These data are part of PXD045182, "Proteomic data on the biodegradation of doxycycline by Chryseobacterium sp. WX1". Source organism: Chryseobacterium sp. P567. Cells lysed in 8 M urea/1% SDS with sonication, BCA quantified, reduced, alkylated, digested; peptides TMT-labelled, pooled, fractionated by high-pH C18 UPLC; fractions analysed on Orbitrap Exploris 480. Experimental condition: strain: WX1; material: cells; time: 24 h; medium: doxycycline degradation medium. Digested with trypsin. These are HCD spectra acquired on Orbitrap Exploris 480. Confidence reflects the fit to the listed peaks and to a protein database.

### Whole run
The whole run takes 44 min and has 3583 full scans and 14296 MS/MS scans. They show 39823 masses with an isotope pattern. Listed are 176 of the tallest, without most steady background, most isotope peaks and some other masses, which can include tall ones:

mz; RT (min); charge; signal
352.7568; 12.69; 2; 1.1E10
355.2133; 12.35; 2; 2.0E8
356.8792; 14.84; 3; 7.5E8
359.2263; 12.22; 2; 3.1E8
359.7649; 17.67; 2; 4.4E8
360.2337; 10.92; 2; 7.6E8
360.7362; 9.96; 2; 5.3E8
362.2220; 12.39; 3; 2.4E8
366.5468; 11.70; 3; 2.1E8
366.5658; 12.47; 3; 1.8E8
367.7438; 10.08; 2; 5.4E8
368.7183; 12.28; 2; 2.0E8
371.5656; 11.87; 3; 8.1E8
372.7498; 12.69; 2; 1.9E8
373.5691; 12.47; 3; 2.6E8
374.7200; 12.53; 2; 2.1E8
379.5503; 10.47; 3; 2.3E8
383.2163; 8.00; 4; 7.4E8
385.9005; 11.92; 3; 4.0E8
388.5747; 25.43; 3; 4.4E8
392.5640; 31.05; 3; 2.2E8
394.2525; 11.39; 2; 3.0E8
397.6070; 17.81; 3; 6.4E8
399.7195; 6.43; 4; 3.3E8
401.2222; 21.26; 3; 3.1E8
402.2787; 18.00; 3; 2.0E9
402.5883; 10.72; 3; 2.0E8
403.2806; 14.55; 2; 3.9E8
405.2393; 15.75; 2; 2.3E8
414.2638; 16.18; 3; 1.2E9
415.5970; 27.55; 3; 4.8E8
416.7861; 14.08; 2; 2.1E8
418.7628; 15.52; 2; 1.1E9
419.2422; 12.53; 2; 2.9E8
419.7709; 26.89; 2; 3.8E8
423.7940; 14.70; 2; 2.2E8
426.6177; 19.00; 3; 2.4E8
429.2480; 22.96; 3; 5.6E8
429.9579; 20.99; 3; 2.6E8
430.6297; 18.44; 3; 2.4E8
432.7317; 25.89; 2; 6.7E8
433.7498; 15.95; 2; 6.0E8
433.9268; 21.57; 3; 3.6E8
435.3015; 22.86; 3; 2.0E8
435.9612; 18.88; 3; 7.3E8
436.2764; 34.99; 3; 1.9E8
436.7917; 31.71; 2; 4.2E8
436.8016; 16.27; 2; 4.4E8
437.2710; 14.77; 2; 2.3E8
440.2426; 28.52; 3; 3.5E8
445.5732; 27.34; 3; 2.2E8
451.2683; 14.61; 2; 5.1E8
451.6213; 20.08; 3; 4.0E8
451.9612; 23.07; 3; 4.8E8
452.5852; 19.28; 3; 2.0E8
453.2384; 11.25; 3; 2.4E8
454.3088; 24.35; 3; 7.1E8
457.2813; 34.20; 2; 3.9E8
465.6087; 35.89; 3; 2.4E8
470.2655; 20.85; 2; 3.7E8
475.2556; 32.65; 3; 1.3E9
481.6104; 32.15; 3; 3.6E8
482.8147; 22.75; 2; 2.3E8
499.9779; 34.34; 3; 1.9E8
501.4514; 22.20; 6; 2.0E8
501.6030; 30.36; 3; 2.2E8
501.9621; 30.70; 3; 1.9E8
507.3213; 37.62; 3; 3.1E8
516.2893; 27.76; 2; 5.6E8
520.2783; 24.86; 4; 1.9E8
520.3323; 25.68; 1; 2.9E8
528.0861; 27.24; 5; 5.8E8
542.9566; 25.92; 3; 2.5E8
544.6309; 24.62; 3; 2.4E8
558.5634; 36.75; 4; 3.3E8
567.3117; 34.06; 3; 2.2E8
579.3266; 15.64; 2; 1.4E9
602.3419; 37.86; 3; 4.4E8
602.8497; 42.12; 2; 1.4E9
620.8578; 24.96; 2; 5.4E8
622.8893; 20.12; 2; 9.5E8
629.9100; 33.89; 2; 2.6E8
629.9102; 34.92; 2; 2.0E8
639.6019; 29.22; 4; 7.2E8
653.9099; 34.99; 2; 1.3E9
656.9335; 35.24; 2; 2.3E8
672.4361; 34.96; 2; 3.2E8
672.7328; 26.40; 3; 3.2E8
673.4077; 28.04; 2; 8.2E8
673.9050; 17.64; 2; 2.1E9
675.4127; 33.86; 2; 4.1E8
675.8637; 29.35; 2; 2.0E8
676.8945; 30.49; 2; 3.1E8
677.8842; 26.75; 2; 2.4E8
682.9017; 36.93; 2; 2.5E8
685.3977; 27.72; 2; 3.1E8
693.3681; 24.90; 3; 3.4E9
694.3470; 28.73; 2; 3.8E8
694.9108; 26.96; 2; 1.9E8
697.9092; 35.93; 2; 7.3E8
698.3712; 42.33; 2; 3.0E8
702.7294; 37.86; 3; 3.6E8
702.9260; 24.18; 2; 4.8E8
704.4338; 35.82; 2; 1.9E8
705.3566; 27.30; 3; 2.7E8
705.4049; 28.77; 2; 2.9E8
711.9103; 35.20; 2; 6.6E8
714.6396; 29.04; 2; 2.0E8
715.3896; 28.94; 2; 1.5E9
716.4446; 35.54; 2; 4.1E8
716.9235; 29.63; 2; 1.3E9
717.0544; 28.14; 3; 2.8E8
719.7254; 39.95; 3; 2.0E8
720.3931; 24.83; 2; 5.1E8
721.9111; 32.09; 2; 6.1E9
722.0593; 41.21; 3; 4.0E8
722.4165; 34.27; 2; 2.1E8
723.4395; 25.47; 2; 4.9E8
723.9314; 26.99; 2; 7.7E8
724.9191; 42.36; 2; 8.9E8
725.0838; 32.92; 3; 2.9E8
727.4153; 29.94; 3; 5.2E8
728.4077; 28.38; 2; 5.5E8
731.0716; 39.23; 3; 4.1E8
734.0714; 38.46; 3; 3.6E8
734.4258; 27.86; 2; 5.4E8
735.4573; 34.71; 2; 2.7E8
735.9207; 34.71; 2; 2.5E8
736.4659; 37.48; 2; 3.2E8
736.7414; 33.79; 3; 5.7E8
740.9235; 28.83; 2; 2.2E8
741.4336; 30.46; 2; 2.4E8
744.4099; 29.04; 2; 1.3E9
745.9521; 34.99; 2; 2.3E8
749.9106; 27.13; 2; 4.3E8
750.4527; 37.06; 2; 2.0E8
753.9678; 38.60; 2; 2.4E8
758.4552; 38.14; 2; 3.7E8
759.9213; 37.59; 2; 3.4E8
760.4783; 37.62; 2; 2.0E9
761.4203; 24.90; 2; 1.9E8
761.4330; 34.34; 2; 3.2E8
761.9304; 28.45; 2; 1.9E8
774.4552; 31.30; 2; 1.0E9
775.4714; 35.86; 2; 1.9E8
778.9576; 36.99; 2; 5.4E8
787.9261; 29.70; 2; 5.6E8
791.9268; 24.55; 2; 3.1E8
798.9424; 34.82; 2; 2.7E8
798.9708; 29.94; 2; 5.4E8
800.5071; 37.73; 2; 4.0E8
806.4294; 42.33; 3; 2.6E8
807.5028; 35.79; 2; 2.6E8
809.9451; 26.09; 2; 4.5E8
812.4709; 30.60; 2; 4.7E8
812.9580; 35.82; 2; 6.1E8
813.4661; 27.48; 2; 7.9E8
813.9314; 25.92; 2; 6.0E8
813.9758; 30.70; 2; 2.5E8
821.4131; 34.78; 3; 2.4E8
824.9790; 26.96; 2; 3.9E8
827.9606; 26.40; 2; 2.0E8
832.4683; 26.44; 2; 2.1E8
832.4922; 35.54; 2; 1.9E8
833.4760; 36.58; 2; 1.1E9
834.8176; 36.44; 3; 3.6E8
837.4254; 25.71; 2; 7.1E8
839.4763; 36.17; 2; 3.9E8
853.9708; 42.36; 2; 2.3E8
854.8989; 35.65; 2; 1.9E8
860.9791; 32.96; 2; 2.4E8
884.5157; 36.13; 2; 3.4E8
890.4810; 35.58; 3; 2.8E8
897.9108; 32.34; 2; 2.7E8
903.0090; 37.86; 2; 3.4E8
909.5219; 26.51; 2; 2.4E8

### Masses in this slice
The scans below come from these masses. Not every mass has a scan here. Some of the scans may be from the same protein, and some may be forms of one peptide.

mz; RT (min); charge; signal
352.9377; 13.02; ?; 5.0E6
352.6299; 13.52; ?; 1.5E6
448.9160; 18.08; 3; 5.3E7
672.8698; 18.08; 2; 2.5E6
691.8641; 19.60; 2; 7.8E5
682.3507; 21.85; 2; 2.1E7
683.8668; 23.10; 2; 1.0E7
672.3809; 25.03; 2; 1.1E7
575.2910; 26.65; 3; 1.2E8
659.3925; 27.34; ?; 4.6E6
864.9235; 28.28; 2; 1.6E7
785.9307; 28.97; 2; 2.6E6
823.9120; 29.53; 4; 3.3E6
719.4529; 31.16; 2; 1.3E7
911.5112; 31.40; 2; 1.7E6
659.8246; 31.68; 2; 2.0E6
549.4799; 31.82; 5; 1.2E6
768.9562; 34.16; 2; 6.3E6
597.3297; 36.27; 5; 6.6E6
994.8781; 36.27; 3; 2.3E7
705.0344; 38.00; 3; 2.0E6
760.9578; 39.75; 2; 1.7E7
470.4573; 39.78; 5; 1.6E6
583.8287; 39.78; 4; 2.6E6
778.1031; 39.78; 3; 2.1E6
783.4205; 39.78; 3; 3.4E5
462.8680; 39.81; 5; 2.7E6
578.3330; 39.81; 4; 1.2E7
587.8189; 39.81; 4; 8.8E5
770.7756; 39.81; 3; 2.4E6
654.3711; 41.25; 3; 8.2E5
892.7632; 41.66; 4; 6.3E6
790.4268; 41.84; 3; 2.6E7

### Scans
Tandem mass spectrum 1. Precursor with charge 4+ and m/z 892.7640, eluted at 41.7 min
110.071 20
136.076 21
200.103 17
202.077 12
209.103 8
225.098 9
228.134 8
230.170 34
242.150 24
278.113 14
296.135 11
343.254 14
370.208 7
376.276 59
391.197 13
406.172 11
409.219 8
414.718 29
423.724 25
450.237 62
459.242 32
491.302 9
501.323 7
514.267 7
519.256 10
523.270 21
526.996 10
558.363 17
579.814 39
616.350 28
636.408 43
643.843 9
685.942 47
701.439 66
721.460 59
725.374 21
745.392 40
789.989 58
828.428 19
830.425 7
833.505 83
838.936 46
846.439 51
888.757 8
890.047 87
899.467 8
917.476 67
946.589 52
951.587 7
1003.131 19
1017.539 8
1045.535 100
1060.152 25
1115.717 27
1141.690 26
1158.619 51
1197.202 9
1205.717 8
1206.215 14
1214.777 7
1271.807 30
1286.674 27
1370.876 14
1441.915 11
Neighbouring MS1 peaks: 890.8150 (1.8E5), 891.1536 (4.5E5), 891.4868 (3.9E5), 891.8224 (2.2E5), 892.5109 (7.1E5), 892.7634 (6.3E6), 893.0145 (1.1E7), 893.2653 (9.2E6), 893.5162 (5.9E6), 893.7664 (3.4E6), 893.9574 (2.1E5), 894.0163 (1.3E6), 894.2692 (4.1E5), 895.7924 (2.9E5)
Candidate sequences: {"(+229.16)-ISADETAQLQYNLIISHAVGVGK(+229.16)PIDK(+229.16)": "very high, 99%"}
Peak identities:
- immonium H, 110.07
- immonium Y, 136.08
- int(AQ), 200.10
- int(HA), 209.10
- int(SH), 225.10
- int(NL), 228.13
- whole tag, 230.17
- int(QL), 242.15
- int(YN), 278.11
- int(SHA), 296.14
- b1, 343.25
- int(QLQ), 370.21
- y1, 376.28
- int(YNL), 391.20
- int(QYN), 406.17
- int(ISHA), 409.22
- y2, 491.30
- b3, 501.32
- int(LQYN), 519.26
- y11 3+, 527.00
- y6 2+, 558.36
- b4, 616.35
- y8 2+, 636.41
- y9 2+, 685.94
- y4, 701.44
- y10 2+, 721.46
- b5, 745.39
- y11 2+, 789.99
- b6-H2O, 828.43
- y12 2+, 833.51
- b6, 846.44
- y13 2+, 890.05
- b7-H2O, 899.47
- b7, 917.48
- y14 2+, 946.59
- y15 2+, 1003.13
- a8, 1017.54
- b8, 1045.54
- y16 2+, 1060.15
- y6, 1115.72
- y17 2+, 1141.69
- b9, 1158.62
- y18-NH3 2+, 1197.20
- y18 2+, 1205.72
- y18 2+ M+1, 1206.22
- y7, 1214.78
- y8, 1271.81
- b10, 1286.67
- y9, 1370.88
- y10, 1441.92

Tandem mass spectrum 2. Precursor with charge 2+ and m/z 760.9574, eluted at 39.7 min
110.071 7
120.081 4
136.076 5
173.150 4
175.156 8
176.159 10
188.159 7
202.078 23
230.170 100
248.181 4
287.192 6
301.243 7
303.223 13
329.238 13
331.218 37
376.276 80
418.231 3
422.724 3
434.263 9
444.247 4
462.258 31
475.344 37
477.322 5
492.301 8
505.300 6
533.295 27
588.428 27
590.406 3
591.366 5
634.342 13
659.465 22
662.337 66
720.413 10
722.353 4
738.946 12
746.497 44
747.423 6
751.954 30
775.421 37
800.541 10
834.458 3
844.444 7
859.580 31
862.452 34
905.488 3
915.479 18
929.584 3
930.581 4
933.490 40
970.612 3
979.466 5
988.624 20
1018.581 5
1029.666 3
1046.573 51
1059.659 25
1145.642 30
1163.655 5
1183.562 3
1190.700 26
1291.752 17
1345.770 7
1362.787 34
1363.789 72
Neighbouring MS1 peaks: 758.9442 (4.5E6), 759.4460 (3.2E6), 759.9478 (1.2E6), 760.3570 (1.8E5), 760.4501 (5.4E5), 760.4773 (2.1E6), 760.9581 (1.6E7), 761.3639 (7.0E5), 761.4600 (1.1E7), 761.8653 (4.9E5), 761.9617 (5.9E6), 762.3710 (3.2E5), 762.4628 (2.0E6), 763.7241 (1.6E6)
Candidate sequences: {"(+229.16)-TMAELSALVK(+229.16)": "very high, 99%"}
Peak identities:
- whole tag, 230.17
- a1, 303.22
- b1, 331.22
- y1, 376.28
- a2, 434.26
- b2-H2O, 444.25
- b2, 462.26
- y2, 475.34
- a3, 505.30
- b3, 533.30
- y3, 588.43
- a4, 634.34
- y4, 659.47
- b4, 662.34
- y5, 746.50
- a5, 747.42
- prec-H2O 2+, 751.95
- b5, 775.42
- a6, 834.46
- b6-H2O, 844.44
- y6, 859.58
- b6, 862.45
- b7-H2O, 915.48
- b7, 933.49
- y7-H2O, 970.61
- y7, 988.62
- a8, 1018.58
- b8, 1046.57
- y8, 1059.66
- b9, 1145.64
- y9, 1190.70

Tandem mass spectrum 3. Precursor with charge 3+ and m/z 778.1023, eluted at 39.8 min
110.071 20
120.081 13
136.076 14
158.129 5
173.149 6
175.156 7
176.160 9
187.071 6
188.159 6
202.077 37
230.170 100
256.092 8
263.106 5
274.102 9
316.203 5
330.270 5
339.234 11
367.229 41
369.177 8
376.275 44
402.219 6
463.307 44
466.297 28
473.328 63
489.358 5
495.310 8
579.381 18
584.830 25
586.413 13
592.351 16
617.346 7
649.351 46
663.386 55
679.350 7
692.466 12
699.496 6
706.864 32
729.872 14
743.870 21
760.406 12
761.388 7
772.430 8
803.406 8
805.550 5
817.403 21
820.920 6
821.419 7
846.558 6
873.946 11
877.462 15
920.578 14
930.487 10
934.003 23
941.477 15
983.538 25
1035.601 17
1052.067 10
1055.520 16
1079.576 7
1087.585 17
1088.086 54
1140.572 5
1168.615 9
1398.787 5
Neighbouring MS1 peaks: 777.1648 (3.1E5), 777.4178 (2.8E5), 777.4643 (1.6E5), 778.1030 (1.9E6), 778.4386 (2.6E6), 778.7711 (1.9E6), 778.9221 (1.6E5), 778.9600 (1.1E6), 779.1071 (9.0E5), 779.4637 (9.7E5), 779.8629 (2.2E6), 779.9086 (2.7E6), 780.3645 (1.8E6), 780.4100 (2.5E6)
Candidate sequences: {"(+229.16)-HVILLDDEGNEFILPK(+229.16) plus a sodium ion in place of a proton (+21.982 Da), site not determined": "high, 90%"}
Peak identities:
- immonium H, 110.07
- immonium F, 120.08
- int(EG), 187.07
- whole tag, 230.17
- a1, 339.23
- b1, 367.23
- y1, 376.28
- b2, 466.30
- y2, 473.33
- b3, 579.38
- y8 2+, 584.83
- y3, 586.41
- y9 2+, 649.35
- b4, 692.47
- y4, 699.50
- y10 2+, 706.86
- b11 2+, 743.87
- prec-NH3 3+, 772.43
- b5, 805.55
- b12 2+, 817.40
- y12 2+, 820.92
- y12 2+ M+1, 821.42
- y5, 846.56
- b13 2+, 873.95
- y13 2+, 877.46
- b6, 920.58
- b14 2+, 930.49
- y14 2+, 934.00
- y15 2+, 983.54
- b7, 1035.60

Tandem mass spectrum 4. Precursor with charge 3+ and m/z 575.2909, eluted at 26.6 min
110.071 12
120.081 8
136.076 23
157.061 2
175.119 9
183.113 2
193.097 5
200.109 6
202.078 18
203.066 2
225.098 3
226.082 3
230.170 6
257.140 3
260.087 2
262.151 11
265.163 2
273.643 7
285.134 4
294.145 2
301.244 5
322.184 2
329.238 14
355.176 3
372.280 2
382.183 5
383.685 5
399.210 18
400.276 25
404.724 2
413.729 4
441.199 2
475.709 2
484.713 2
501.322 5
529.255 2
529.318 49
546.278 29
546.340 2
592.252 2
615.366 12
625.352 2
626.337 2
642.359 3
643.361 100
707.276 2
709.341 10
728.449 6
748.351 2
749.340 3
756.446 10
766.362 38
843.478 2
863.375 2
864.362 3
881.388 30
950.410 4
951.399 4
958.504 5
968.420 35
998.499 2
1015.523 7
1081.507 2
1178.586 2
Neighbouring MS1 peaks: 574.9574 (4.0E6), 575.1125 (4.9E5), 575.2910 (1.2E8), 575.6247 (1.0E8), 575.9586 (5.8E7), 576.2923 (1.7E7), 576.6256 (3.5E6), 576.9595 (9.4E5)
Candidate sequences: {"(+229.16)-VAENLSDGYFHSR": "very high, 99%"}
Peak identities:
- immonium H, 110.07
- immonium F, 120.08
- immonium Y, 136.08
- y1, 175.12
- y3 2+, 200.11
- int(SD), 203.07
- int(HS), 225.10
- whole tag, 230.17
- int(FH-CO), 257.14
- int(SDG), 260.09
- y2, 262.15
- y4 2+, 273.64
- int(FH), 285.13
- a1, 301.24
- b1, 329.24
- y5 2+, 355.18
- a2, 372.28
- y3-NH3, 382.18
- y6 2+, 383.69
- y3, 399.21
- b2, 400.28
- y7 2+, 441.20
- y8-H2O 2+, 475.71
- y8 2+, 484.71
- a3, 501.32
- y4-NH3, 529.26
- b3, 529.32
- y4, 546.28
- a4, 615.37
- b4-H2O, 625.35
- b4-NH3, 626.34
- b4, 643.36
- y5, 709.34
- a5, 728.45
- y6-H2O, 748.35
- y6-NH3, 749.34
- b5, 756.45
- y6, 766.36
- b6, 843.48
- y7-H2O, 863.38
- y7-NH3, 864.36
- y7, 881.39
- y8-H2O, 950.41
- y8-NH3, 951.40
- b7, 958.50
- y8, 968.42
- b8-NH3, 998.50
- b8, 1015.52
- y9, 1081.51
- b9, 1178.59

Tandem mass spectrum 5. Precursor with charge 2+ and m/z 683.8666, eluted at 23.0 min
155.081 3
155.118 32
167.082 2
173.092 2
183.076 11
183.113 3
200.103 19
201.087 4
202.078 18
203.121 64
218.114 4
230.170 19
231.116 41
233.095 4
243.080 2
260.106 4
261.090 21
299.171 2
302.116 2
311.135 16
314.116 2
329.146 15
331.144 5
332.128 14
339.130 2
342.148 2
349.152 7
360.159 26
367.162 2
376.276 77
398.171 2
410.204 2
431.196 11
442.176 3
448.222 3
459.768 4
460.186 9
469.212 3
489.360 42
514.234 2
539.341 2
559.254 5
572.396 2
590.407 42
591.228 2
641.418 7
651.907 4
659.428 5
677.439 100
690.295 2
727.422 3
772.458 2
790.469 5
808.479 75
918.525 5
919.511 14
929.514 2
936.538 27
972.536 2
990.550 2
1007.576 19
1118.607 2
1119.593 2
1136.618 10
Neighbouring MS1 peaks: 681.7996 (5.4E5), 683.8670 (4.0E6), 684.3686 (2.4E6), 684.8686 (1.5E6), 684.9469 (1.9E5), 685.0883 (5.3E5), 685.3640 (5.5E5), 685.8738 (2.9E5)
Candidate sequences: {"VMEAQMSTIK(+229.16)": "very high, 99%"}
Peak identities:
- int(EA-CO), 173.09
- int(EA-H2O), 183.08
- int(AQ), 200.10
- int(EA), 201.09
- a2, 203.12
- whole tag, 230.17
- b2, 231.12
- int(ME-CO), 233.10
- int(ME-H2O), 243.08
- int(QM), 260.11
- int(ME), 261.09
- int(EAQ-H2O), 311.14
- int(MEA-H2O), 314.12
- int(EAQ), 329.15
- int(AQM), 331.14
- int(MEA), 332.13
- b3-H2O, 342.15
- b3, 360.16
- y1, 376.28
- b4, 431.20
- y6-H2O 2+, 459.77
- int(MEAQ), 460.19
- y2, 489.36
- b5, 559.25
- y3-H2O, 572.40
- y3, 590.41
- y4-H2O, 659.43
- y4, 677.44
- b6, 690.30
- y5-H2O, 790.47
- y5, 808.48
- y6-H2O, 918.53
- y6-NH3, 919.51
- y6, 936.54
- y7-NH3, 990.55
- y7, 1007.58
- y8-H2O, 1118.61
- y8-NH3, 1119.59
- y8, 1136.62

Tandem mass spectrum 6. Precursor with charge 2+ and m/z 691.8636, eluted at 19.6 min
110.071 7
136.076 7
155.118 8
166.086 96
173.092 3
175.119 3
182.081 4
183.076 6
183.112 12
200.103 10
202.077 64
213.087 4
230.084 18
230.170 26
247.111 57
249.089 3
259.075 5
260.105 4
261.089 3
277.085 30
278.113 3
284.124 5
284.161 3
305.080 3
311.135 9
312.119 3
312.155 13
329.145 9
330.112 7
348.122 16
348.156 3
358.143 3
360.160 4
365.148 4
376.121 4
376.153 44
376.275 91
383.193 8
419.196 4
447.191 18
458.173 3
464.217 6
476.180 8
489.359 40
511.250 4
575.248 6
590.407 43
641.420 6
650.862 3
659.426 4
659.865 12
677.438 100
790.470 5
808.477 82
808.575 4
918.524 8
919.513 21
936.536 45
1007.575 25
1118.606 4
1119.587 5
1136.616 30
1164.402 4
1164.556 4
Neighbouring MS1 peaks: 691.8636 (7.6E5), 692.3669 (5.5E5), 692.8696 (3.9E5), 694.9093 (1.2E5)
Relative to scan 5, the neutral mass is about 15.99 Da heavier. Recurring here: scan 5's y1, y2, y3, y4, y5, y6, y7 and y8. Shifted by that mass: scan 5's b2 to 247.11, b3 to 376.15, b4 to 447.19, b5 to 575.25.
Candidate sequences: {"VM(+15.99)EAQMSTIK(+229.16)": "very high, 99%"}
Peak identities:
- b2-CH4SO, 183.11
- int(AQ), 200.10
- whole tag, 230.17
- b2, 247.11
- int(M(+15.99)E-CO), 249.09
- int(M(+15.99)E-H2O), 259.08
- int(QM), 260.11
- int(M(+15.99)E), 277.09
- int(EAQ-H2O), 311.14
- b3-CH4SO, 312.16
- int(EAQ), 329.15
- int(M(+15.99)EA-H2O), 330.11
- int(M(+15.99)EA), 348.12
- a3, 348.16
- b3-H2O, 358.14
- b3, 376.15
- y1, 376.28
- b4-CH4SO, 383.19
- a4, 419.20
- b4, 447.19
- int(M(+15.99)EAQ), 476.18
- y2, 489.36
- b5-CH4SO, 511.25
- b5, 575.25
- y3, 590.41
- y4-H2O, 659.43
- prec-CH4SO 2+, 659.87
- y4, 677.44
- y5-H2O, 790.47
- y5, 808.48
- y6-H2O, 918.52
- y6-NH3, 919.51
- y6, 936.54
- y7, 1007.58
- y8-H2O, 1118.61
- y8-NH3, 1119.59
- y8, 1136.62

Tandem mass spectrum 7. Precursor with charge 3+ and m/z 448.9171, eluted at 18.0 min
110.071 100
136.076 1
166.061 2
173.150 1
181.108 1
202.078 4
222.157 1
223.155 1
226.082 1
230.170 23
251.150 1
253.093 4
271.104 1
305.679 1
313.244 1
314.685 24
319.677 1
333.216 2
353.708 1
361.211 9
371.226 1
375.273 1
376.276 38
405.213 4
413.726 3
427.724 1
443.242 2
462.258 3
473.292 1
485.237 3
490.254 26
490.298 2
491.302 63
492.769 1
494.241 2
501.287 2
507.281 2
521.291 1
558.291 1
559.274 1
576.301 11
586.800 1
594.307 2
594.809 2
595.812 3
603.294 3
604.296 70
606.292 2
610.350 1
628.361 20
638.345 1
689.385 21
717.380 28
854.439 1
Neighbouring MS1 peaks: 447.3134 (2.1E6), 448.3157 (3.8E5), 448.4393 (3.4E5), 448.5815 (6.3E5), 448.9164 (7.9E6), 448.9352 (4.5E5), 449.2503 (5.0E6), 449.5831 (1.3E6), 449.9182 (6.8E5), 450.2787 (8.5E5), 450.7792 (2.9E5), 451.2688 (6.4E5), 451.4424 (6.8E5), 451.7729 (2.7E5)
Candidate sequences: {"(+229.16)-MENLHDK(+229.16)": "very high, 99%"}
Peak identities:
- immonium H, 110.07
- int(LH-CO), 223.16
- whole tag, 230.17
- int(LH), 251.15
- int(HD), 253.09
- y3-H2O 2+, 305.68
- y3 2+, 314.69
- a1, 333.22
- b1, 361.21
- y4 2+, 371.23
- y1, 376.28
- b5 2+, 427.72
- prec-NH3 3+, 443.24
- a2, 462.26
- y2-H2O, 473.29
- b6 2+, 485.24
- b2, 490.25
- y2, 491.30
- y6 2+, 492.77
- a3, 576.30
- b3, 604.30
- y3-H2O, 610.35
- y3, 628.36
- a4, 689.39
- b4, 717.38
- b5, 854.44

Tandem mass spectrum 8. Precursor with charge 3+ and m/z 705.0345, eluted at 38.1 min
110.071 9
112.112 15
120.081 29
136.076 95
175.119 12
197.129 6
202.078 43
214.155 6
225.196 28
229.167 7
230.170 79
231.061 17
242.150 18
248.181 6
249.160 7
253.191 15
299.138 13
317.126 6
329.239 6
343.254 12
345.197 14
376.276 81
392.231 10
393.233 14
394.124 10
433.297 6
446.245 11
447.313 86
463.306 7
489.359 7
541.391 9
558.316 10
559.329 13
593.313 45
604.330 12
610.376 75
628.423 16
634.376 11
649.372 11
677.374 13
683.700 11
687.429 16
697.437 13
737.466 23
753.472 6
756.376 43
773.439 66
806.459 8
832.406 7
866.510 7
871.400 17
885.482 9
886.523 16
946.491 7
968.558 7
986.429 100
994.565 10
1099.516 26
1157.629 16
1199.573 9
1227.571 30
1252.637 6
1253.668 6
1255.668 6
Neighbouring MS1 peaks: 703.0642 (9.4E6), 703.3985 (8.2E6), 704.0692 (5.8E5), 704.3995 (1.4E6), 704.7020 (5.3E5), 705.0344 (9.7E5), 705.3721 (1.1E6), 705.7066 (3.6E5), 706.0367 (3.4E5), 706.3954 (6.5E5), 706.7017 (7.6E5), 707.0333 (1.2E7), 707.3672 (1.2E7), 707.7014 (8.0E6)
Candidate sequences: {"(+229.16)-DTFYN(+0.98)DLQIYYAK(+229.16)": "very high, 99%"}
Peak identities:
- immonium F, 120.08
- immonium Y, 136.08
- int(LQ-CO), 214.16
- whole tag, 230.17
- int(N(+0.98)D), 231.06
- int(LQ), 242.15
- b1, 345.20
- y1, 376.28
- int(YN(+0.98)D), 394.12
- b2, 446.25
- y2, 447.31
- b3, 593.31
- y3, 610.38
- b4, 756.38
- y4, 773.44
- b5, 871.40
- y5, 886.52
- b6, 986.43
- b7, 1099.52
- a8, 1199.57
- b8, 1227.57

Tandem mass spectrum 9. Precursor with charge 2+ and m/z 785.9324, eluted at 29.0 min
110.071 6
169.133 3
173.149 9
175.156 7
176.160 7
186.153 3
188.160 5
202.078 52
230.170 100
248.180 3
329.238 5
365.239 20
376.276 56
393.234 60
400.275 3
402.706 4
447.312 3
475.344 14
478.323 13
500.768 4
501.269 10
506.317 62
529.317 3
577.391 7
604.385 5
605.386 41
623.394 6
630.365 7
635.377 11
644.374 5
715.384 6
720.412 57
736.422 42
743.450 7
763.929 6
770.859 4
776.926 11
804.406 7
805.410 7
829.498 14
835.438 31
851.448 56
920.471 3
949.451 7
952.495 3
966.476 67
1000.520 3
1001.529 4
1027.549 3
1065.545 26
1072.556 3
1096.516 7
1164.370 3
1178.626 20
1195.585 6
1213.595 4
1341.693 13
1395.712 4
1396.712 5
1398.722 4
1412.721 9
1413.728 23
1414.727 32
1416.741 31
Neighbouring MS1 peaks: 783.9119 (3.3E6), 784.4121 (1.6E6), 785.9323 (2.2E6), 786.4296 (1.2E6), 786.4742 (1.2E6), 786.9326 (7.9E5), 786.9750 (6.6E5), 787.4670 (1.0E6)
Candidate sequences: {"(+229.16)-YLVN(+0.98)DTC(+57.02)VK(+229.16)": "very high, 99%"}
Peak identities:
- whole tag, 230.17
- a1, 365.24
- y1, 376.28
- b1, 393.23
- y2, 475.34
- a2, 478.32
- b2, 506.32
- a3, 577.39
- b3, 605.39
- y3, 635.38
- b4, 720.41
- y4, 736.42
- prec-H2O 2+, 776.93
- b5, 835.44
- y5, 851.45
- y6-NH3, 949.45
- y6, 966.48
- y7, 1065.55
- b7, 1096.52
- y8, 1178.63
- b8, 1195.59

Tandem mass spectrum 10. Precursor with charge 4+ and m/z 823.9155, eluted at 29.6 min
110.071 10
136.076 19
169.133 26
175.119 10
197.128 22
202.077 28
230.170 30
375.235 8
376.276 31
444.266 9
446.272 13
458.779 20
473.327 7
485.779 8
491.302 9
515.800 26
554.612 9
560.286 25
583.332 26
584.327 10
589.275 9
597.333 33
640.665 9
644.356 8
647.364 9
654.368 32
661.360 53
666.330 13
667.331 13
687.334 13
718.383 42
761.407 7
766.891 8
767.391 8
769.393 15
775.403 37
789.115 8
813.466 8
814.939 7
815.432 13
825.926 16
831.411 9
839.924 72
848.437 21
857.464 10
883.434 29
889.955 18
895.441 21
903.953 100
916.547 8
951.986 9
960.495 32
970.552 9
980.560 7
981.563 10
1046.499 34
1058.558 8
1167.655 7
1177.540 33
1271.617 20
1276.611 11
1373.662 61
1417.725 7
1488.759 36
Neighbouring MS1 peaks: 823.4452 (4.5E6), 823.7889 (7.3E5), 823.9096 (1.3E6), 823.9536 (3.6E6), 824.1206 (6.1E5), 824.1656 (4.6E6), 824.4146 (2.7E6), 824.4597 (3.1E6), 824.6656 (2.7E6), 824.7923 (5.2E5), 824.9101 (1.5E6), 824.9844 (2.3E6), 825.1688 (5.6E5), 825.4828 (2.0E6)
Candidate sequences: {"(+229.16)-VDK(+229.16)DNYQNNEQLPVMYNDAHASLR": "very high, 99%"}
Peak identities:
- immonium H, 110.07
- immonium Y, 136.08
- int(PV-CO), 169.13
- y1, 175.12
- int(PV), 197.13
- whole tag, 230.17
- y3, 375.24
- b2, 444.27
- y4, 446.27
- b4 2+, 458.78
- b5 2+, 515.80
- y5, 583.33
- y10 2+, 589.28
- b6 2+, 597.33
- y6, 654.37
- b7 2+, 661.36
- y12 2+, 687.33
- b8 2+, 718.38
- b9-NH3 2+, 766.89
- b9-NH3 2+ M+1, 767.39
- y7, 769.39
- b9 2+, 775.40
- b10-NH3 2+, 831.41
- b10 2+, 839.92
- y8, 883.43
- b11-NH3 2+, 895.44
- b11 2+, 903.95
- b4, 916.55
- b12-NH3 2+, 951.99
- b12 2+, 960.50
- y9, 1046.50
- b14 2+, 1058.56
- y10, 1177.54
- y11, 1276.61
- y12, 1373.66

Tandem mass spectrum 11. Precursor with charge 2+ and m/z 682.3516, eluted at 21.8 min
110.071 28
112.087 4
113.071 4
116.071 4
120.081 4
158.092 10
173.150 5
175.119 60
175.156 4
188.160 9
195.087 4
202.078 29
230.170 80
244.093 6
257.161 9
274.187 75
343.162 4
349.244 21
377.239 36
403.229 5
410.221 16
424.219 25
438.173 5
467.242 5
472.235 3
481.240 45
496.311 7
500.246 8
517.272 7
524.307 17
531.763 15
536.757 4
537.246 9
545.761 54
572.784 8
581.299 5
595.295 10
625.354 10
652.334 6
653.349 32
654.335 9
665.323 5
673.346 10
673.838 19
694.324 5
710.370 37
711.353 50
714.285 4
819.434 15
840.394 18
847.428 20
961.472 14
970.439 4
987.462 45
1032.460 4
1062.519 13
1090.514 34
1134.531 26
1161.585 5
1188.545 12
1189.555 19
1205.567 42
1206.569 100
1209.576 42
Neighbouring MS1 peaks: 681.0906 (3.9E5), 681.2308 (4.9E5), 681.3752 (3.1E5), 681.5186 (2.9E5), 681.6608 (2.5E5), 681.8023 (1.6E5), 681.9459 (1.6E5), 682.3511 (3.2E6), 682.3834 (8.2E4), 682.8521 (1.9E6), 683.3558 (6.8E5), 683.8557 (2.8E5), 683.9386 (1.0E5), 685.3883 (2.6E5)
Candidate sequences: {"(+229.16)-FFEGHNEVR": "very high, 99%"}
Peak identities:
- immonium H, 110.07
- immonium R-NH3, 112.09
- immonium F, 120.08
- y1-NH3, 158.09
- y1, 175.12
- int(GH), 195.09
- whole tag, 230.17
- int(NE), 244.09
- y2-NH3, 257.16
- y2, 274.19
- int(NEV), 343.16
- a1, 349.24
- b1, 377.24
- y3, 403.23
- b5 2+, 424.22
- int(EGHN), 438.17
- b6-H2O 2+, 472.24
- b6 2+, 481.24
- a2, 496.31
- y4-NH3, 500.25
- y4, 517.27
- b2, 524.31
- b7-H2O 2+, 536.76
- b7-NH3 2+, 537.25
- b7 2+, 545.76
- b8 2+, 595.30
- a3, 625.35
- b3, 653.35
- y5, 654.34
- prec-H2O 2+, 673.35
- prec-NH3 2+, 673.84
- y6-NH3, 694.32
- b4, 710.37
- y6, 711.35
- a5, 819.43
- y7, 840.39
- b5, 847.43
- b6, 961.47
- y8-NH3, 970.44
- y8, 987.46
- a7, 1062.52
- b7, 1090.51

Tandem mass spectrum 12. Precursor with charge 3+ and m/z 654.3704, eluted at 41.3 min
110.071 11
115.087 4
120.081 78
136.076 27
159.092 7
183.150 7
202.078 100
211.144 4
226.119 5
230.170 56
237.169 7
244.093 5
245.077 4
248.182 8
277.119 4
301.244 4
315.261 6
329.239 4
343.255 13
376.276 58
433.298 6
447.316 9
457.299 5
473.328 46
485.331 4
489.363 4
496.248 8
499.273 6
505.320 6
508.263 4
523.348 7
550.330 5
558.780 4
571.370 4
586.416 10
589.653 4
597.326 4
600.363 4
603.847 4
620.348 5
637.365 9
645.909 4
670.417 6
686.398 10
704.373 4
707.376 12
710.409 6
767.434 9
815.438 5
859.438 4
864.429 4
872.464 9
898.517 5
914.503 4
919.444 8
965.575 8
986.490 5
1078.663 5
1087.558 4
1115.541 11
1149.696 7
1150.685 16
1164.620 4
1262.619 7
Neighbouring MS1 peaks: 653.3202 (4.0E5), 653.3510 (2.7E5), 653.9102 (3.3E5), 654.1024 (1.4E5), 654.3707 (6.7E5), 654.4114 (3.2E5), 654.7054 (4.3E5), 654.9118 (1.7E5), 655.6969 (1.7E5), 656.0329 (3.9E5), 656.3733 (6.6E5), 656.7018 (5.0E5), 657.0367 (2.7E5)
Relative to scan 3, this peptide measures about 371.20 Da lighter. Recurring here: that scan's y1, y2 and y3.
Candidate sequences: {"(+229.16)-LLDDEGNEFILPK(+229.16)": "very high, 99%"}
Peak identities:
- immonium F, 120.08
- whole tag, 230.17
- y2 2+, 237.17
- a1, 315.26
- b1, 343.26
- y1, 376.28
- y2, 473.33
- b3, 571.37
- y3, 586.42
- b4, 686.40
- b5, 815.44
- b6, 872.46
- b7, 986.49
- a8, 1087.56
- b8, 1115.54
- b9, 1262.62

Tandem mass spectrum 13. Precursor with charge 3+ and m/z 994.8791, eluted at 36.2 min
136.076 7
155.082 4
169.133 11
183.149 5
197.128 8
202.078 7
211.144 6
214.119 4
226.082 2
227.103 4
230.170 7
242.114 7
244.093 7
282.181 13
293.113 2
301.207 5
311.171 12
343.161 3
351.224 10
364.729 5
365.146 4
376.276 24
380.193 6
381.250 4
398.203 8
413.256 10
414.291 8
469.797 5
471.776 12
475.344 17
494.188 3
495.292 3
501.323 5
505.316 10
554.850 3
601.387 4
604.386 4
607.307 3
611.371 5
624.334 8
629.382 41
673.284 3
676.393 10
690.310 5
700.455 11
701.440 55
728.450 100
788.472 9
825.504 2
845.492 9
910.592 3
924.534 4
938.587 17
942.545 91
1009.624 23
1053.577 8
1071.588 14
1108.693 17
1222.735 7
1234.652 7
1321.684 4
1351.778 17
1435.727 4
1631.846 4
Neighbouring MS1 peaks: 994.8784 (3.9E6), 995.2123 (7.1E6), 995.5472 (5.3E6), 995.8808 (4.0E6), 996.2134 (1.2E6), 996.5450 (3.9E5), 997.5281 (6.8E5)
Candidate sequences: {"(+229.16)-AISQVPLAVNEPVNSYEPGSPEVK(+229.16)": "very high, 99%"}
Peak identities:
- immonium Y, 136.08
- int(PG), 155.08
- int(VP-CO), 169.13
- int(PL-CO), 183.15
- int(VP), 197.13
- int(PL), 211.14
- int(VN), 214.12
- int(NE-H2O), 226.08
- int(EP), 227.10
- whole tag, 230.17
- int(PGS), 242.11
- int(NE), 244.09
- int(PLA), 282.18
- int(YE), 293.11
- b1, 301.21
- int(PVN), 311.17
- int(VNE), 343.16
- y4 2+, 351.22
- int(NSY), 365.15
- y1, 376.28
- int(VPLA), 381.25
- int(PVNS), 398.20
- b2, 414.29
- y7 2+, 471.78
- y2, 475.34
- int(NSYE), 494.19
- int(PLAVN), 495.29
- b3, 501.32
- a4, 601.39
- y3, 604.39
- b4-H2O, 611.37
- int(PLAVNE), 624.33
- b4, 629.38
- int(PVNSYE), 690.31
- a5, 700.46
- y4, 701.44
- b5, 728.45
- y5, 788.47
- b6, 825.50
- y6, 845.49
- a7, 910.59
- y7-H2O, 924.53
- b7, 938.59
- y7, 942.55
- b8, 1009.62
- y8-H2O, 1053.58
- y8, 1071.59
- b9, 1108.69
- b10, 1222.74
- y9, 1234.65
- y10, 1321.68
- b11, 1351.78
- y11, 1435.73
- y13, 1631.85

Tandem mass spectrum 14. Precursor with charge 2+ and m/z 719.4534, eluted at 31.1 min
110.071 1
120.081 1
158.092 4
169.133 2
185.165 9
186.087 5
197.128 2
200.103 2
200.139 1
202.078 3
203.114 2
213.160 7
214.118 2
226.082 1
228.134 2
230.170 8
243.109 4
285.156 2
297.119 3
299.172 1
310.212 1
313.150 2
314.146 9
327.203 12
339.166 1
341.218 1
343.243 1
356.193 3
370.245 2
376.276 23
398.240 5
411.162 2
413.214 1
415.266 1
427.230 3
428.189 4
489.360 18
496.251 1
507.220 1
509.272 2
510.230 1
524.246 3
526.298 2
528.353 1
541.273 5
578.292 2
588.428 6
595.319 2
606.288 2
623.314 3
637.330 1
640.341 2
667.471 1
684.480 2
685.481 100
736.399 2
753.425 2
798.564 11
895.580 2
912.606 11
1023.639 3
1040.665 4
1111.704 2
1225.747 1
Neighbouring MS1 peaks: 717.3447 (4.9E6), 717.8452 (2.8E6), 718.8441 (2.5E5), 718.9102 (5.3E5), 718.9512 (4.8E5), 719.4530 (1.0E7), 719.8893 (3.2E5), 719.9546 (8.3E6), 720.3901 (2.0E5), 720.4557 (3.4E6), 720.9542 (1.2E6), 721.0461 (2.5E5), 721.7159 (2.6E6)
Candidate sequences: {"LVNAQNLPVIK(+229.16)": "very high, 99%"}
Peak identities:
- int(NA-CO), 158.09
- int(PV-CO), 169.13
- a2, 185.17
- int(NA), 186.09
- int(PV), 197.13
- int(AQ), 200.10
- int(NL-CO), 200.14
- b2, 213.16
- int(VN), 214.12
- int(NL), 228.13
- whole tag, 230.17
- int(QN), 243.11
- int(VNA), 285.16
- int(LPV), 310.21
- int(NAQ), 314.15
- b3, 327.20
- int(QNL), 356.19
- a4, 370.25
- y1, 376.28
- b4, 398.24
- int(VNAQ), 413.21
- int(AQNL), 427.23
- int(NAQN), 428.19
- y2, 489.36
- b5-NH3, 509.27
- b5, 526.30
- y3, 588.43
- b6-NH3, 623.31
- b6, 640.34
- y4-H2O, 667.47
- y4, 685.48
- b7-NH3, 736.40
- b7, 753.43
- y5, 798.56
- y6-NH3, 895.58
- y6, 912.61
- y7-NH3, 1023.64
- y7, 1040.67
- y8, 1111.70
- y9, 1225.75

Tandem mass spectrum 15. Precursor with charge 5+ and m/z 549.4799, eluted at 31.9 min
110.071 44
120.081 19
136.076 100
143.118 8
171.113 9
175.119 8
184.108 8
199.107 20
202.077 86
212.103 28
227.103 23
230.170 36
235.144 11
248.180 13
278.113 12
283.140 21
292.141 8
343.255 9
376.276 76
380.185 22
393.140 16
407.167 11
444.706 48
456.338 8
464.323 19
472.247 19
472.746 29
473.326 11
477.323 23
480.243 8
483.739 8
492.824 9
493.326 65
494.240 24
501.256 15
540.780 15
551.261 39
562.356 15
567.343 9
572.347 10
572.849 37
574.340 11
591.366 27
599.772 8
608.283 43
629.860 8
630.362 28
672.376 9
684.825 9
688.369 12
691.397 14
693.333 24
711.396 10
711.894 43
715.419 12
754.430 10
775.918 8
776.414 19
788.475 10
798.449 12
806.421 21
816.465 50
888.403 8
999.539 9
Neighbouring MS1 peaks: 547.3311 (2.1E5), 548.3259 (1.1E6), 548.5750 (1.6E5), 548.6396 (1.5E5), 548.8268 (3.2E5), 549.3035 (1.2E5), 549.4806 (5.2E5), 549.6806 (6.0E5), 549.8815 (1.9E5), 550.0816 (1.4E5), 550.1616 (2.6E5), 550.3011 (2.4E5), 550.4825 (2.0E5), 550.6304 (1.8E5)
Candidate sequences: {"(+229.16)-YHNDEVNNLGLVYNDYNTK(+229.16)": "very high, 99%"}
Peak identities:
- immonium H, 110.07
- immonium Y, 136.08
- whole tag, 230.17
- y1, 376.28
- b4 2+, 380.19
- int(YND), 393.14
- b5 2+, 444.71
- y2, 477.32
- y6-NH3 2+, 483.74
- b6 2+, 494.24
- b7 2+, 551.26
- y3-NH3, 574.34
- y3, 591.37
- b8-NH3 2+, 599.77
- b8 2+, 608.28
- b10-NH3 2+, 684.83
- b10 2+, 693.33
- y4, 754.43
- b5, 888.40

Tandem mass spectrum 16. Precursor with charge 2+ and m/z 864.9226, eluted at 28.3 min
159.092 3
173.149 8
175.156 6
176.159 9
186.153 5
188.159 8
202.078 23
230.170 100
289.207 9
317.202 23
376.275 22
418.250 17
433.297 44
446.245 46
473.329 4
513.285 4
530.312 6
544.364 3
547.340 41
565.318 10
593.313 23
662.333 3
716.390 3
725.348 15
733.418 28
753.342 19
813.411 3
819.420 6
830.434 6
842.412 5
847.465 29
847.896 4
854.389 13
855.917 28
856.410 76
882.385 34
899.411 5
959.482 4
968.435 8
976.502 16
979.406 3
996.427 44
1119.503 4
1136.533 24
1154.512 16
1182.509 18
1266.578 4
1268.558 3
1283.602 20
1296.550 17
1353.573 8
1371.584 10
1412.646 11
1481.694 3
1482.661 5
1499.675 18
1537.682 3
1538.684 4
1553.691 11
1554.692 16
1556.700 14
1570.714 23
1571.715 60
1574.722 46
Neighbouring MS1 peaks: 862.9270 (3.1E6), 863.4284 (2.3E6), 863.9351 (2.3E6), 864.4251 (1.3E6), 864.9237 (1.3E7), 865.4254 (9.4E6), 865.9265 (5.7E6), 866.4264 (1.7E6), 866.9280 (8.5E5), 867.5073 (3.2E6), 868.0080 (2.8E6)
Candidate sequences: {"(+229.16)-SEFC(+57.02)ENWNGK(+229.16)": "very high, 99%"}
Peak identities:
- immonium W, 159.09
- whole tag, 230.17
- a1, 289.21
- b1, 317.20
- y1, 376.28
- a2, 418.25
- y2, 433.30
- b2, 446.25
- y3-NH3, 530.31
- y3, 547.34
- a3, 565.32
- b3, 593.31
- y4-NH3, 716.39
- a4, 725.35
- y4, 733.42
- b4, 753.34
- y5-NH3, 830.43
- y5, 847.47
- a5, 854.39
- prec-H2O 2+, 855.92
- prec-NH3 2+, 856.41
- b5, 882.39
- y6-NH3, 959.48
- a6, 968.44
- y6, 976.50
- b6-NH3, 979.41
- b6, 996.43
- y7-NH3, 1119.50
- y7, 1136.53
- a7, 1154.51
- b7, 1182.51
- y8-NH3, 1266.58
- a8, 1268.56
- y8, 1283.60
- b8, 1296.55
- b9, 1353.57
- y9, 1412.65

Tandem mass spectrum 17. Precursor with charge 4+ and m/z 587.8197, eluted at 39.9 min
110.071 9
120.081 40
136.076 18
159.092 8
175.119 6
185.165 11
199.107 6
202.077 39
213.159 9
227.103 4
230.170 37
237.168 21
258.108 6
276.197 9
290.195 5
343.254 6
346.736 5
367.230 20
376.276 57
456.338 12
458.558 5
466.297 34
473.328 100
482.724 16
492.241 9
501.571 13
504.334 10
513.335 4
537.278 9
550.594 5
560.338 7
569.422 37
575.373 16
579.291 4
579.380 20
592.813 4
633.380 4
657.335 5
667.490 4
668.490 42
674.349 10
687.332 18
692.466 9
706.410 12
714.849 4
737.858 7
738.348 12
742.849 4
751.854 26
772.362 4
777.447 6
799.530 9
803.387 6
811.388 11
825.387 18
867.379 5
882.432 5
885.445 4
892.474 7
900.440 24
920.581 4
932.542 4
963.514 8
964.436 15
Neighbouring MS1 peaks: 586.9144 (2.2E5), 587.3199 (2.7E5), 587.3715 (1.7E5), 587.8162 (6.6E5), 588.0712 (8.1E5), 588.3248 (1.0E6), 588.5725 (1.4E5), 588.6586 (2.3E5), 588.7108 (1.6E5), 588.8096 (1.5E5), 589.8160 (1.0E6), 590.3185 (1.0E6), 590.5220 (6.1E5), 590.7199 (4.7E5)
Relative to scan 3, the neutral mass is about 15.96 Da heavier. Recurring here: that scan's b1, b2, b3, b4, b6, y1 and y2. Shifted by that mass, divided by the ion's charge: that scan's b11 2+ to 751.85, b12 2+ to 825.39, y9 2+ to 657.34, y10 2+ to 714.85, y13 2+ to 885.45.
Candidate sequences: {"(+229.16)-HVILLDDEGNEFILPK(+229.16) and a calcium ion in place of two protons (+37.947 Da), position not fixed by the fragments": "high, 90%"}
Peak identities:
- immonium H, 110.07
- immonium F, 120.08
- int(VI-CO), 185.17
- int(VI), 213.16
- whole tag, 230.17
- y2 2+, 237.17
- b3 2+, 290.20
- b4 2+, 346.74
- b1, 367.23
- y1, 376.28
- b2, 466.30
- y2, 473.33
- b3, 579.38
- y9 2+, 657.34
- b10 2+, 687.33
- b4, 692.47
- y10 2+, 714.85
- b11-H2O 2+, 742.85
- b11 2+, 751.85
- y11 2+, 772.36
- b12 2+, 825.39
- y13 2+, 885.45
- b6, 920.58

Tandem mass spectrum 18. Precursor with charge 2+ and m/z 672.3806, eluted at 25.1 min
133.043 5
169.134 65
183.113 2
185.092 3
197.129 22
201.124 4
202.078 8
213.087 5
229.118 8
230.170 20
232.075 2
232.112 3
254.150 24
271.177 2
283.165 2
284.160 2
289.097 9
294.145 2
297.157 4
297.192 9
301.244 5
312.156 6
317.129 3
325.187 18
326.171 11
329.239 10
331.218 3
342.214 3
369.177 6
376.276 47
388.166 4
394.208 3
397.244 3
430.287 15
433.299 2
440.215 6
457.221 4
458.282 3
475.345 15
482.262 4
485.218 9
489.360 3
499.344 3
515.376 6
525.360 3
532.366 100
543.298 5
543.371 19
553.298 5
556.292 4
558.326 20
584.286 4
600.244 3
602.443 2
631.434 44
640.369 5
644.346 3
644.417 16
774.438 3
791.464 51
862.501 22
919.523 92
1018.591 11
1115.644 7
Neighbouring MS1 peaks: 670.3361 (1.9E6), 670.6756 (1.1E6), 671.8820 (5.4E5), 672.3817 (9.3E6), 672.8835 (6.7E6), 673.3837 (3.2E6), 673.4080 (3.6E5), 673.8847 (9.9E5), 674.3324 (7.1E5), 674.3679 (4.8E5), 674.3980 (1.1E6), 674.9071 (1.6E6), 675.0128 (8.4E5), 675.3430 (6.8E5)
Candidate sequences: {"IDPVGAC(+57.02)VGVK(+229.16)": "very high, 99%"}
Peak identities:
- immonium C(cam), 133.04
- int(PV-CO), 169.13
- int(DP-CO), 185.09
- int(PV), 197.13
- a2, 201.12
- int(DP), 213.09
- b2, 229.12
- whole tag, 230.17
- int(AC(+57.02)), 232.08
- int(PVG), 254.15
- int(GAC(+57.02)), 289.10
- int(DPV), 312.16
- int(C(+57.02)VG), 317.13
- int(PVGA), 325.19
- b3, 326.17
- int(DPVG), 369.18
- y1, 376.28
- int(VGAC(+57.02)), 388.17
- y2, 475.35
- b5, 482.26
- int(PVGAC(+57.02)), 485.22
- y3, 532.37
- b6, 553.30
- y9 2+, 558.33
- int(PVGAC(+57.02)V), 584.29
- y4, 631.43
- y5-NH3, 774.44
- y5, 791.46
- y6, 862.50
- y7, 919.52
- y8, 1018.59
- y9, 1115.64

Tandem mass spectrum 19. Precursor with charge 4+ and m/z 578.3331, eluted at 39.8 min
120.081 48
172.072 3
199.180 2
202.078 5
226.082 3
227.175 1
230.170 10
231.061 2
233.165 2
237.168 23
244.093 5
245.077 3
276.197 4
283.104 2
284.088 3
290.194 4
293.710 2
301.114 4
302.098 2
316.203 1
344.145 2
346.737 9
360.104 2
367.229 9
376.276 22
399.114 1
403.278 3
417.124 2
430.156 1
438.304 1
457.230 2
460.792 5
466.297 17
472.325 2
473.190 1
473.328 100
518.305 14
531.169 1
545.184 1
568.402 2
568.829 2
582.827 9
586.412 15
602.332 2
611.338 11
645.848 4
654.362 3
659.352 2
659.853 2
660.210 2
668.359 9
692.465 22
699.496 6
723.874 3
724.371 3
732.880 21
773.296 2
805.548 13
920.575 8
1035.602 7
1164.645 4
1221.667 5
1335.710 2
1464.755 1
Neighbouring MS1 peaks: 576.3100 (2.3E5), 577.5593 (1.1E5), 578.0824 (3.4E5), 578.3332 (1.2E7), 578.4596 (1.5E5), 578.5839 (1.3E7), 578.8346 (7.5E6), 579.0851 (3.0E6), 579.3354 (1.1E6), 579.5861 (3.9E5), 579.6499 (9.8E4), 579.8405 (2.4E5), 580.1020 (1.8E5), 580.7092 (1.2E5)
Compared with scan 3, the neutral mass is about 21.98 Da lighter. The peaks in common include scan 3's b4, b5, b6, b7, y1, y2, y3 and y4. Moved by the same mass, divided by the ion's charge: scan 3's b11 2+ to 732.88.
Candidate sequences: {"(+229.16)-HVILLDDEGNEFILPK(+229.16)": "very high, 99%"}
Peak identities:
- immonium F, 120.08
- int(GN), 172.07
- int(IL-CO), 199.18
- int(NE-H2O), 226.08
- int(IL), 227.18
- whole tag, 230.17
- int(DD), 231.06
- y2 2+, 237.17
- int(NE), 244.09
- int(DE), 245.08
- int(EGN-H2O), 283.10
- int(DEG-H2O), 284.09
- b3 2+, 290.19
- y3 2+, 293.71
- int(EGN), 301.11
- int(DEG), 302.10
- int(LDD), 344.15
- b4 2+, 346.74
- int(DDE), 360.10
- b1, 367.23
- y1, 376.28
- b5 2+, 403.28
- int(DDEG), 417.12
- int(EGNE), 430.16
- a2, 438.30
- int(LLDD), 457.23
- b6 2+, 460.79
- b2, 466.30
- int(LDDE), 473.19
- y2, 473.33
- b7 2+, 518.31
- y3-H2O, 568.40
- b8 2+, 582.83
- y3, 586.41
- b9-H2O 2+, 602.33
- b9 2+, 611.34
- b10-H2O 2+, 659.35
- b10-H2O 2+ M+1, 659.85
- b10 2+, 668.36
- b4, 692.47
- y4, 699.50
- b11-H2O 2+, 723.87
- b11-NH3 2+, 724.37
- b11 2+, 732.88
- b5, 805.55
- b6, 920.58
- b7, 1035.60
- b8, 1164.65
- b9, 1221.67
- b10, 1335.71
- b11, 1464.76

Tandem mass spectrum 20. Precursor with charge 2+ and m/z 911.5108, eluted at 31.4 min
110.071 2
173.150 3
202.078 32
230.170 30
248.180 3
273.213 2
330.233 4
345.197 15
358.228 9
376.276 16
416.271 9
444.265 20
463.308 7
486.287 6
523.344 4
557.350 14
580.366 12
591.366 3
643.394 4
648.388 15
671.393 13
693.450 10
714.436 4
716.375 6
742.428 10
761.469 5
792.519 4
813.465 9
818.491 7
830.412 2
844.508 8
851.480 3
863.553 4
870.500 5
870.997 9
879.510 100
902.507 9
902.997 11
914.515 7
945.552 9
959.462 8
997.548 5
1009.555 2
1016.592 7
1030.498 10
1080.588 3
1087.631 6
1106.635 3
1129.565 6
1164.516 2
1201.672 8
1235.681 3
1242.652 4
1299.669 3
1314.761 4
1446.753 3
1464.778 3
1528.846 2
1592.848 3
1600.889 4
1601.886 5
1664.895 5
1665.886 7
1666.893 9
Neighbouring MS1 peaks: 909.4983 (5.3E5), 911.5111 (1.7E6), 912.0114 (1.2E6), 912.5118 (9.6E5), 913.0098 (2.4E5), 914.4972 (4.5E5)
Candidate sequences: {"(+229.16)-DVINAATM(+15.99)IGQSK(+229.16)": "very high, 99%"}
Peak identities:
- whole tag, 230.17
- b1, 345.20
- y1, 376.28
- a2, 416.27
- b2, 444.27
- y2, 463.31
- b3, 557.35
- y3, 591.37
- a4, 643.39
- y4, 648.39
- b4, 671.39
- a5, 714.44
- b5, 742.43
- y5, 761.47
- b6, 813.47
- y6-CH4SO, 844.51
- prec-CH4SO 2+, 879.51
- prec-H2O 2+, 902.51
- prec-NH3 2+, 903.00
- b7, 914.52
- y7-CH4SO, 945.55
- b8-CH4SO, 997.55
- y7, 1009.56
- y8-CH4SO, 1016.59
- y8, 1080.59
- y9-CH4SO, 1087.63
- y10-CH4SO, 1201.67
- y11-CH4SO, 1314.76
- b12, 1446.75

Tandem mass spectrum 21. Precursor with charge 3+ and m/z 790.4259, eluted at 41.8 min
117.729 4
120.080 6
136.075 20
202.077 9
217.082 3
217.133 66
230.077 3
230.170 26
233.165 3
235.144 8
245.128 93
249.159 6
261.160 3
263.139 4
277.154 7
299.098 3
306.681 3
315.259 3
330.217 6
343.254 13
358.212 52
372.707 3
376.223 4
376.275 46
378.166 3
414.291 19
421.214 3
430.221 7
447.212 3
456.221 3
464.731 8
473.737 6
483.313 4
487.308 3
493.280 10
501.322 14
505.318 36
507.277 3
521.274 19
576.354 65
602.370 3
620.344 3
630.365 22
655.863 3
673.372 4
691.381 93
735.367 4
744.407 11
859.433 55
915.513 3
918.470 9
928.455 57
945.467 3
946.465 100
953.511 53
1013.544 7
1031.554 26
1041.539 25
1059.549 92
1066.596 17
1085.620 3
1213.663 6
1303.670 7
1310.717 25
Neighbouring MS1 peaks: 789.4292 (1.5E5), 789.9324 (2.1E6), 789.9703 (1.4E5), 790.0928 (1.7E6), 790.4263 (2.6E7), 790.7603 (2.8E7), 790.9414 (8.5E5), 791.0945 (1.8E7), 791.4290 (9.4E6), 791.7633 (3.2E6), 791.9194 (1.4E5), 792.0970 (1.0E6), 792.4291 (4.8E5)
Candidate sequences: {"(+229.16)-LASENDSIPFLYVDAEK(+229.16)": "very high, 99%"}
Peak identities:
- immonium F, 120.08
- immonium Y, 136.08
- int(SE), 217.08
- int(PF-CO), 217.13
- int(ND), 230.08
- whole tag, 230.17
- int(FL-CO), 233.17
- int(YV-CO), 235.14
- int(PF), 245.13
- int(LY-CO), 249.16
- int(FL), 261.16
- int(YV), 263.14
- int(LY), 277.15
- a1, 315.26
- b1, 343.25
- int(IPF), 358.21
- int(LYV), 376.22
- y1, 376.28
- int(YVD), 378.17
- b2, 414.29
- b3-H2O, 483.31
- y2-H2O, 487.31
- b3, 501.32
- y2, 505.32
- int(PFLY), 521.27
- y3, 576.35
- a4, 602.37
- int(PFLYV), 620.34
- b4, 630.37
- y9 2+, 655.86
- y4-H2O, 673.37
- y4, 691.38
- int(PFLYVD), 735.37
- b5, 744.41
- b6, 859.43
- a7, 918.47
- b7-H2O, 928.46
- b7, 946.47
- y6, 953.51
- a8, 1031.55
- b8-H2O, 1041.54
- b8, 1059.55
- y7, 1066.60
- y8, 1213.66
- b10, 1303.67
- y9, 1310.72

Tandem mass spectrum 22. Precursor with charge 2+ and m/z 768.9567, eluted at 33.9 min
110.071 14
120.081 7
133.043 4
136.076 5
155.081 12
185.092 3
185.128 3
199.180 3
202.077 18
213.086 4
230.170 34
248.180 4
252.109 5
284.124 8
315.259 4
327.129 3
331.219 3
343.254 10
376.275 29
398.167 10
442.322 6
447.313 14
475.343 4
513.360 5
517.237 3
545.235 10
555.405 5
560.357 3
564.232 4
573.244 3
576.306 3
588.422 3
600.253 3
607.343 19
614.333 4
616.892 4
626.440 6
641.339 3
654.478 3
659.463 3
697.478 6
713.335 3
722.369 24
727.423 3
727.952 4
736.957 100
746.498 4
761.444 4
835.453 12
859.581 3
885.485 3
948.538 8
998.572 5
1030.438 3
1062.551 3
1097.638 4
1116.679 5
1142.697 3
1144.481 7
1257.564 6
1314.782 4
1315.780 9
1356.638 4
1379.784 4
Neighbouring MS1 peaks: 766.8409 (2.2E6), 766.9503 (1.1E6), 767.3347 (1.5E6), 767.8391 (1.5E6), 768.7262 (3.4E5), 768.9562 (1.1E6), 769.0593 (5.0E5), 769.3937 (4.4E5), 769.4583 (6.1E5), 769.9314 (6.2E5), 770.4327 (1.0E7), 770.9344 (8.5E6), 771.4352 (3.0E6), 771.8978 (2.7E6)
Against scan 2, the neutral mass is about 16.00 Da heavier. Shared peaks include that scan's b1, y1, y2, y3, y4, y5 and y6. Moved by the same mass: scan 2's b8 to 1062.55.
Candidate sequences: {"(+229.16)-TM(+15.99)AELSALVK(+229.16)": "high, 90%"}
Peak identities:
- whole tag, 230.17
- b1, 331.22
- y1, 376.28
- y2, 475.34
- y3, 588.42
- b4-CH4SO, 614.33
- y4, 659.46
- prec-CH4SO 2+, 736.96
- y5, 746.50
- y6, 859.58
- b7-CH4SO, 885.49
- b8-CH4SO, 998.57
- b8, 1062.55
- b9-CH4SO, 1097.64
- y9-CH4SO, 1142.70

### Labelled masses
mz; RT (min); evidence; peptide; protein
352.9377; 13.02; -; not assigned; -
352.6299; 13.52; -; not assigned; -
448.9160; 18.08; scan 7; (+229.16)-MENLHDK(+229.16); pdxH
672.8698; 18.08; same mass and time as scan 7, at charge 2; (+229.16)-MENLHDK(+229.16); pdxH
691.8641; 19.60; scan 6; VM(+15.99)EAQMSTIK(+229.16); pruA
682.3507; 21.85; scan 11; (+229.16)-FFEGHNEVR; Thioredoxin family protein (A0A411DKH4)
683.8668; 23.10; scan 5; VMEAQMSTIK(+229.16); pruA
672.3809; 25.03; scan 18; IDPVGAC(+57.02)VGVK(+229.16); nusA
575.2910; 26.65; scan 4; (+229.16)-VAENLSDGYFHSR; pdxH
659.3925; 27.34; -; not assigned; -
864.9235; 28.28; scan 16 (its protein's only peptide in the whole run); (+229.16)-SEFC(+57.02)ENWNGK(+229.16); purN (rests on one peptide)
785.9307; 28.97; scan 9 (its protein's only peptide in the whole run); (+229.16)-YLVN(+0.98)DTC(+57.02)VK(+229.16); Molybdopterin-synthase adenylyltransferase (A0A0N0IWI2) (rests on one peptide)
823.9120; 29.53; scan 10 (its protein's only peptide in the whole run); (+229.16)-VDK(+229.16)DNYQNNEQLPVMYNDAHASLR; Uncharacterized protein (A0A411DTZ7) (rests on one peptide)
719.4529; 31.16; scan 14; LVNAQNLPVIK(+229.16); a variant or close relative of M13 family peptidase (A0A411DQR6)
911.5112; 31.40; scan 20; (+229.16)-DVINAATM(+15.99)IGQSK(+229.16); pruA
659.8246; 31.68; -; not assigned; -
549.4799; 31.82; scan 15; (+229.16)-YHNDEVNNLGLVYNDYNTK(+229.16); non-specific protein-tyrosine kinase (A0A411DNQ4)
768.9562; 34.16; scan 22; (+229.16)-TM(+15.99)AELSALVK(+229.16); M13 family peptidase (A0A411DQR6)
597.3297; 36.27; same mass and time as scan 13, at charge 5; (+229.16)-AISQVPLAVNEPVNSYEPGSPEVK(+229.16); pruA
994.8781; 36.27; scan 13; (+229.16)-AISQVPLAVNEPVNSYEPGSPEVK(+229.16); pruA
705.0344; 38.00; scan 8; (+229.16)-DTFYN(+0.98)DLQIYYAK(+229.16); Thioredoxin family protein (A0A411DKH4)
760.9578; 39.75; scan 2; (+229.16)-TMAELSALVK(+229.16); M13 family peptidase (A0A411DQR6)
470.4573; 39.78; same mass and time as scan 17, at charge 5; (+229.16)-HVILLDDEGNEFILPK(+229.16) with a calcium ion in place of two protons (+37.947 Da) (unlocalised); nusA
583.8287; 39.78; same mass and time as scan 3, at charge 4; (+229.16)-HVILLDDEGNEFILPK(+229.16) with a sodium ion in place of a proton (+21.982 Da) (unlocalised); nusA
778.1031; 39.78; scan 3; (+229.16)-HVILLDDEGNEFILPK(+229.16) with a sodium ion in place of a proton (+21.982 Da); the site is not settled; nusA
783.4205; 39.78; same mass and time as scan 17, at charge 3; (+229.16)-HVILLDDEGNEFILPK(+229.16) with a calcium ion in place of two protons (+37.947 Da) (unlocalised); nusA
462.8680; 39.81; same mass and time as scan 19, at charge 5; (+229.16)-HVILLDDEGNEFILPK(+229.16); nusA
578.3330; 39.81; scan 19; (+229.16)-HVILLDDEGNEFILPK(+229.16); nusA
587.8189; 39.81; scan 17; (+229.16)-HVILLDDEGNEFILPK(+229.16) with a calcium ion in place of two protons (+37.947 Da); the site is not settled; nusA
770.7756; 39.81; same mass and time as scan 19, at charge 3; (+229.16)-HVILLDDEGNEFILPK(+229.16); nusA
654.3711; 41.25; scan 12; (+229.16)-LLDDEGNEFILPK(+229.16); nusA
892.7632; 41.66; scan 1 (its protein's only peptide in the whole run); (+229.16)-ISADETAQLQYNLIISHAVGVGK(+229.16)PIDK(+229.16); hutH (rests on one peptide)
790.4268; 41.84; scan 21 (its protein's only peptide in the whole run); (+229.16)-LASENDSIPFLYVDAEK(+229.16); Thioredoxin (A0A411DT56) (rests on one peptide)

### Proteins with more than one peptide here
- Scans 2, 14 and 22: 2 peptides of M13 family peptidase (EU348_16580, A0A411DQR6, Chryseobacterium indologenes) or of its close relatives.
- Scans 3, 12, 17, 18 and 19: 3 peptides of Transcription termination/antitermination protein NusA (nusA, A0A1Z3W725, Chryseobacterium indologenes). These scans cover residues 152-167 and 248-258 of its 411 residues.
- Scans 4 and 7: 2 peptides of Pyridoxine/pyridoxamine 5'-phosphate oxidase (pdxH, A0AAD0YTX4, Chryseobacterium indologenes). These scans cover residues 1-7 and 116-128 of its 213 residues.
- Scans 5, 6, 13 and 20: 3 peptides of L-glutamate gamma-semialdehyde dehydrogenase (pruA, A0A1Z3W2Z1, Chryseobacterium indologenes). These scans cover residues 4-27, 120-132 and 346-355 of its 541 residues.
- Scans 8 and 11: 2 peptides of Thioredoxin family protein (EU348_06585, A0A411DKH4, Chryseobacterium indologenes). These scans cover residues 91-99 and 161-173 of its 187 residues.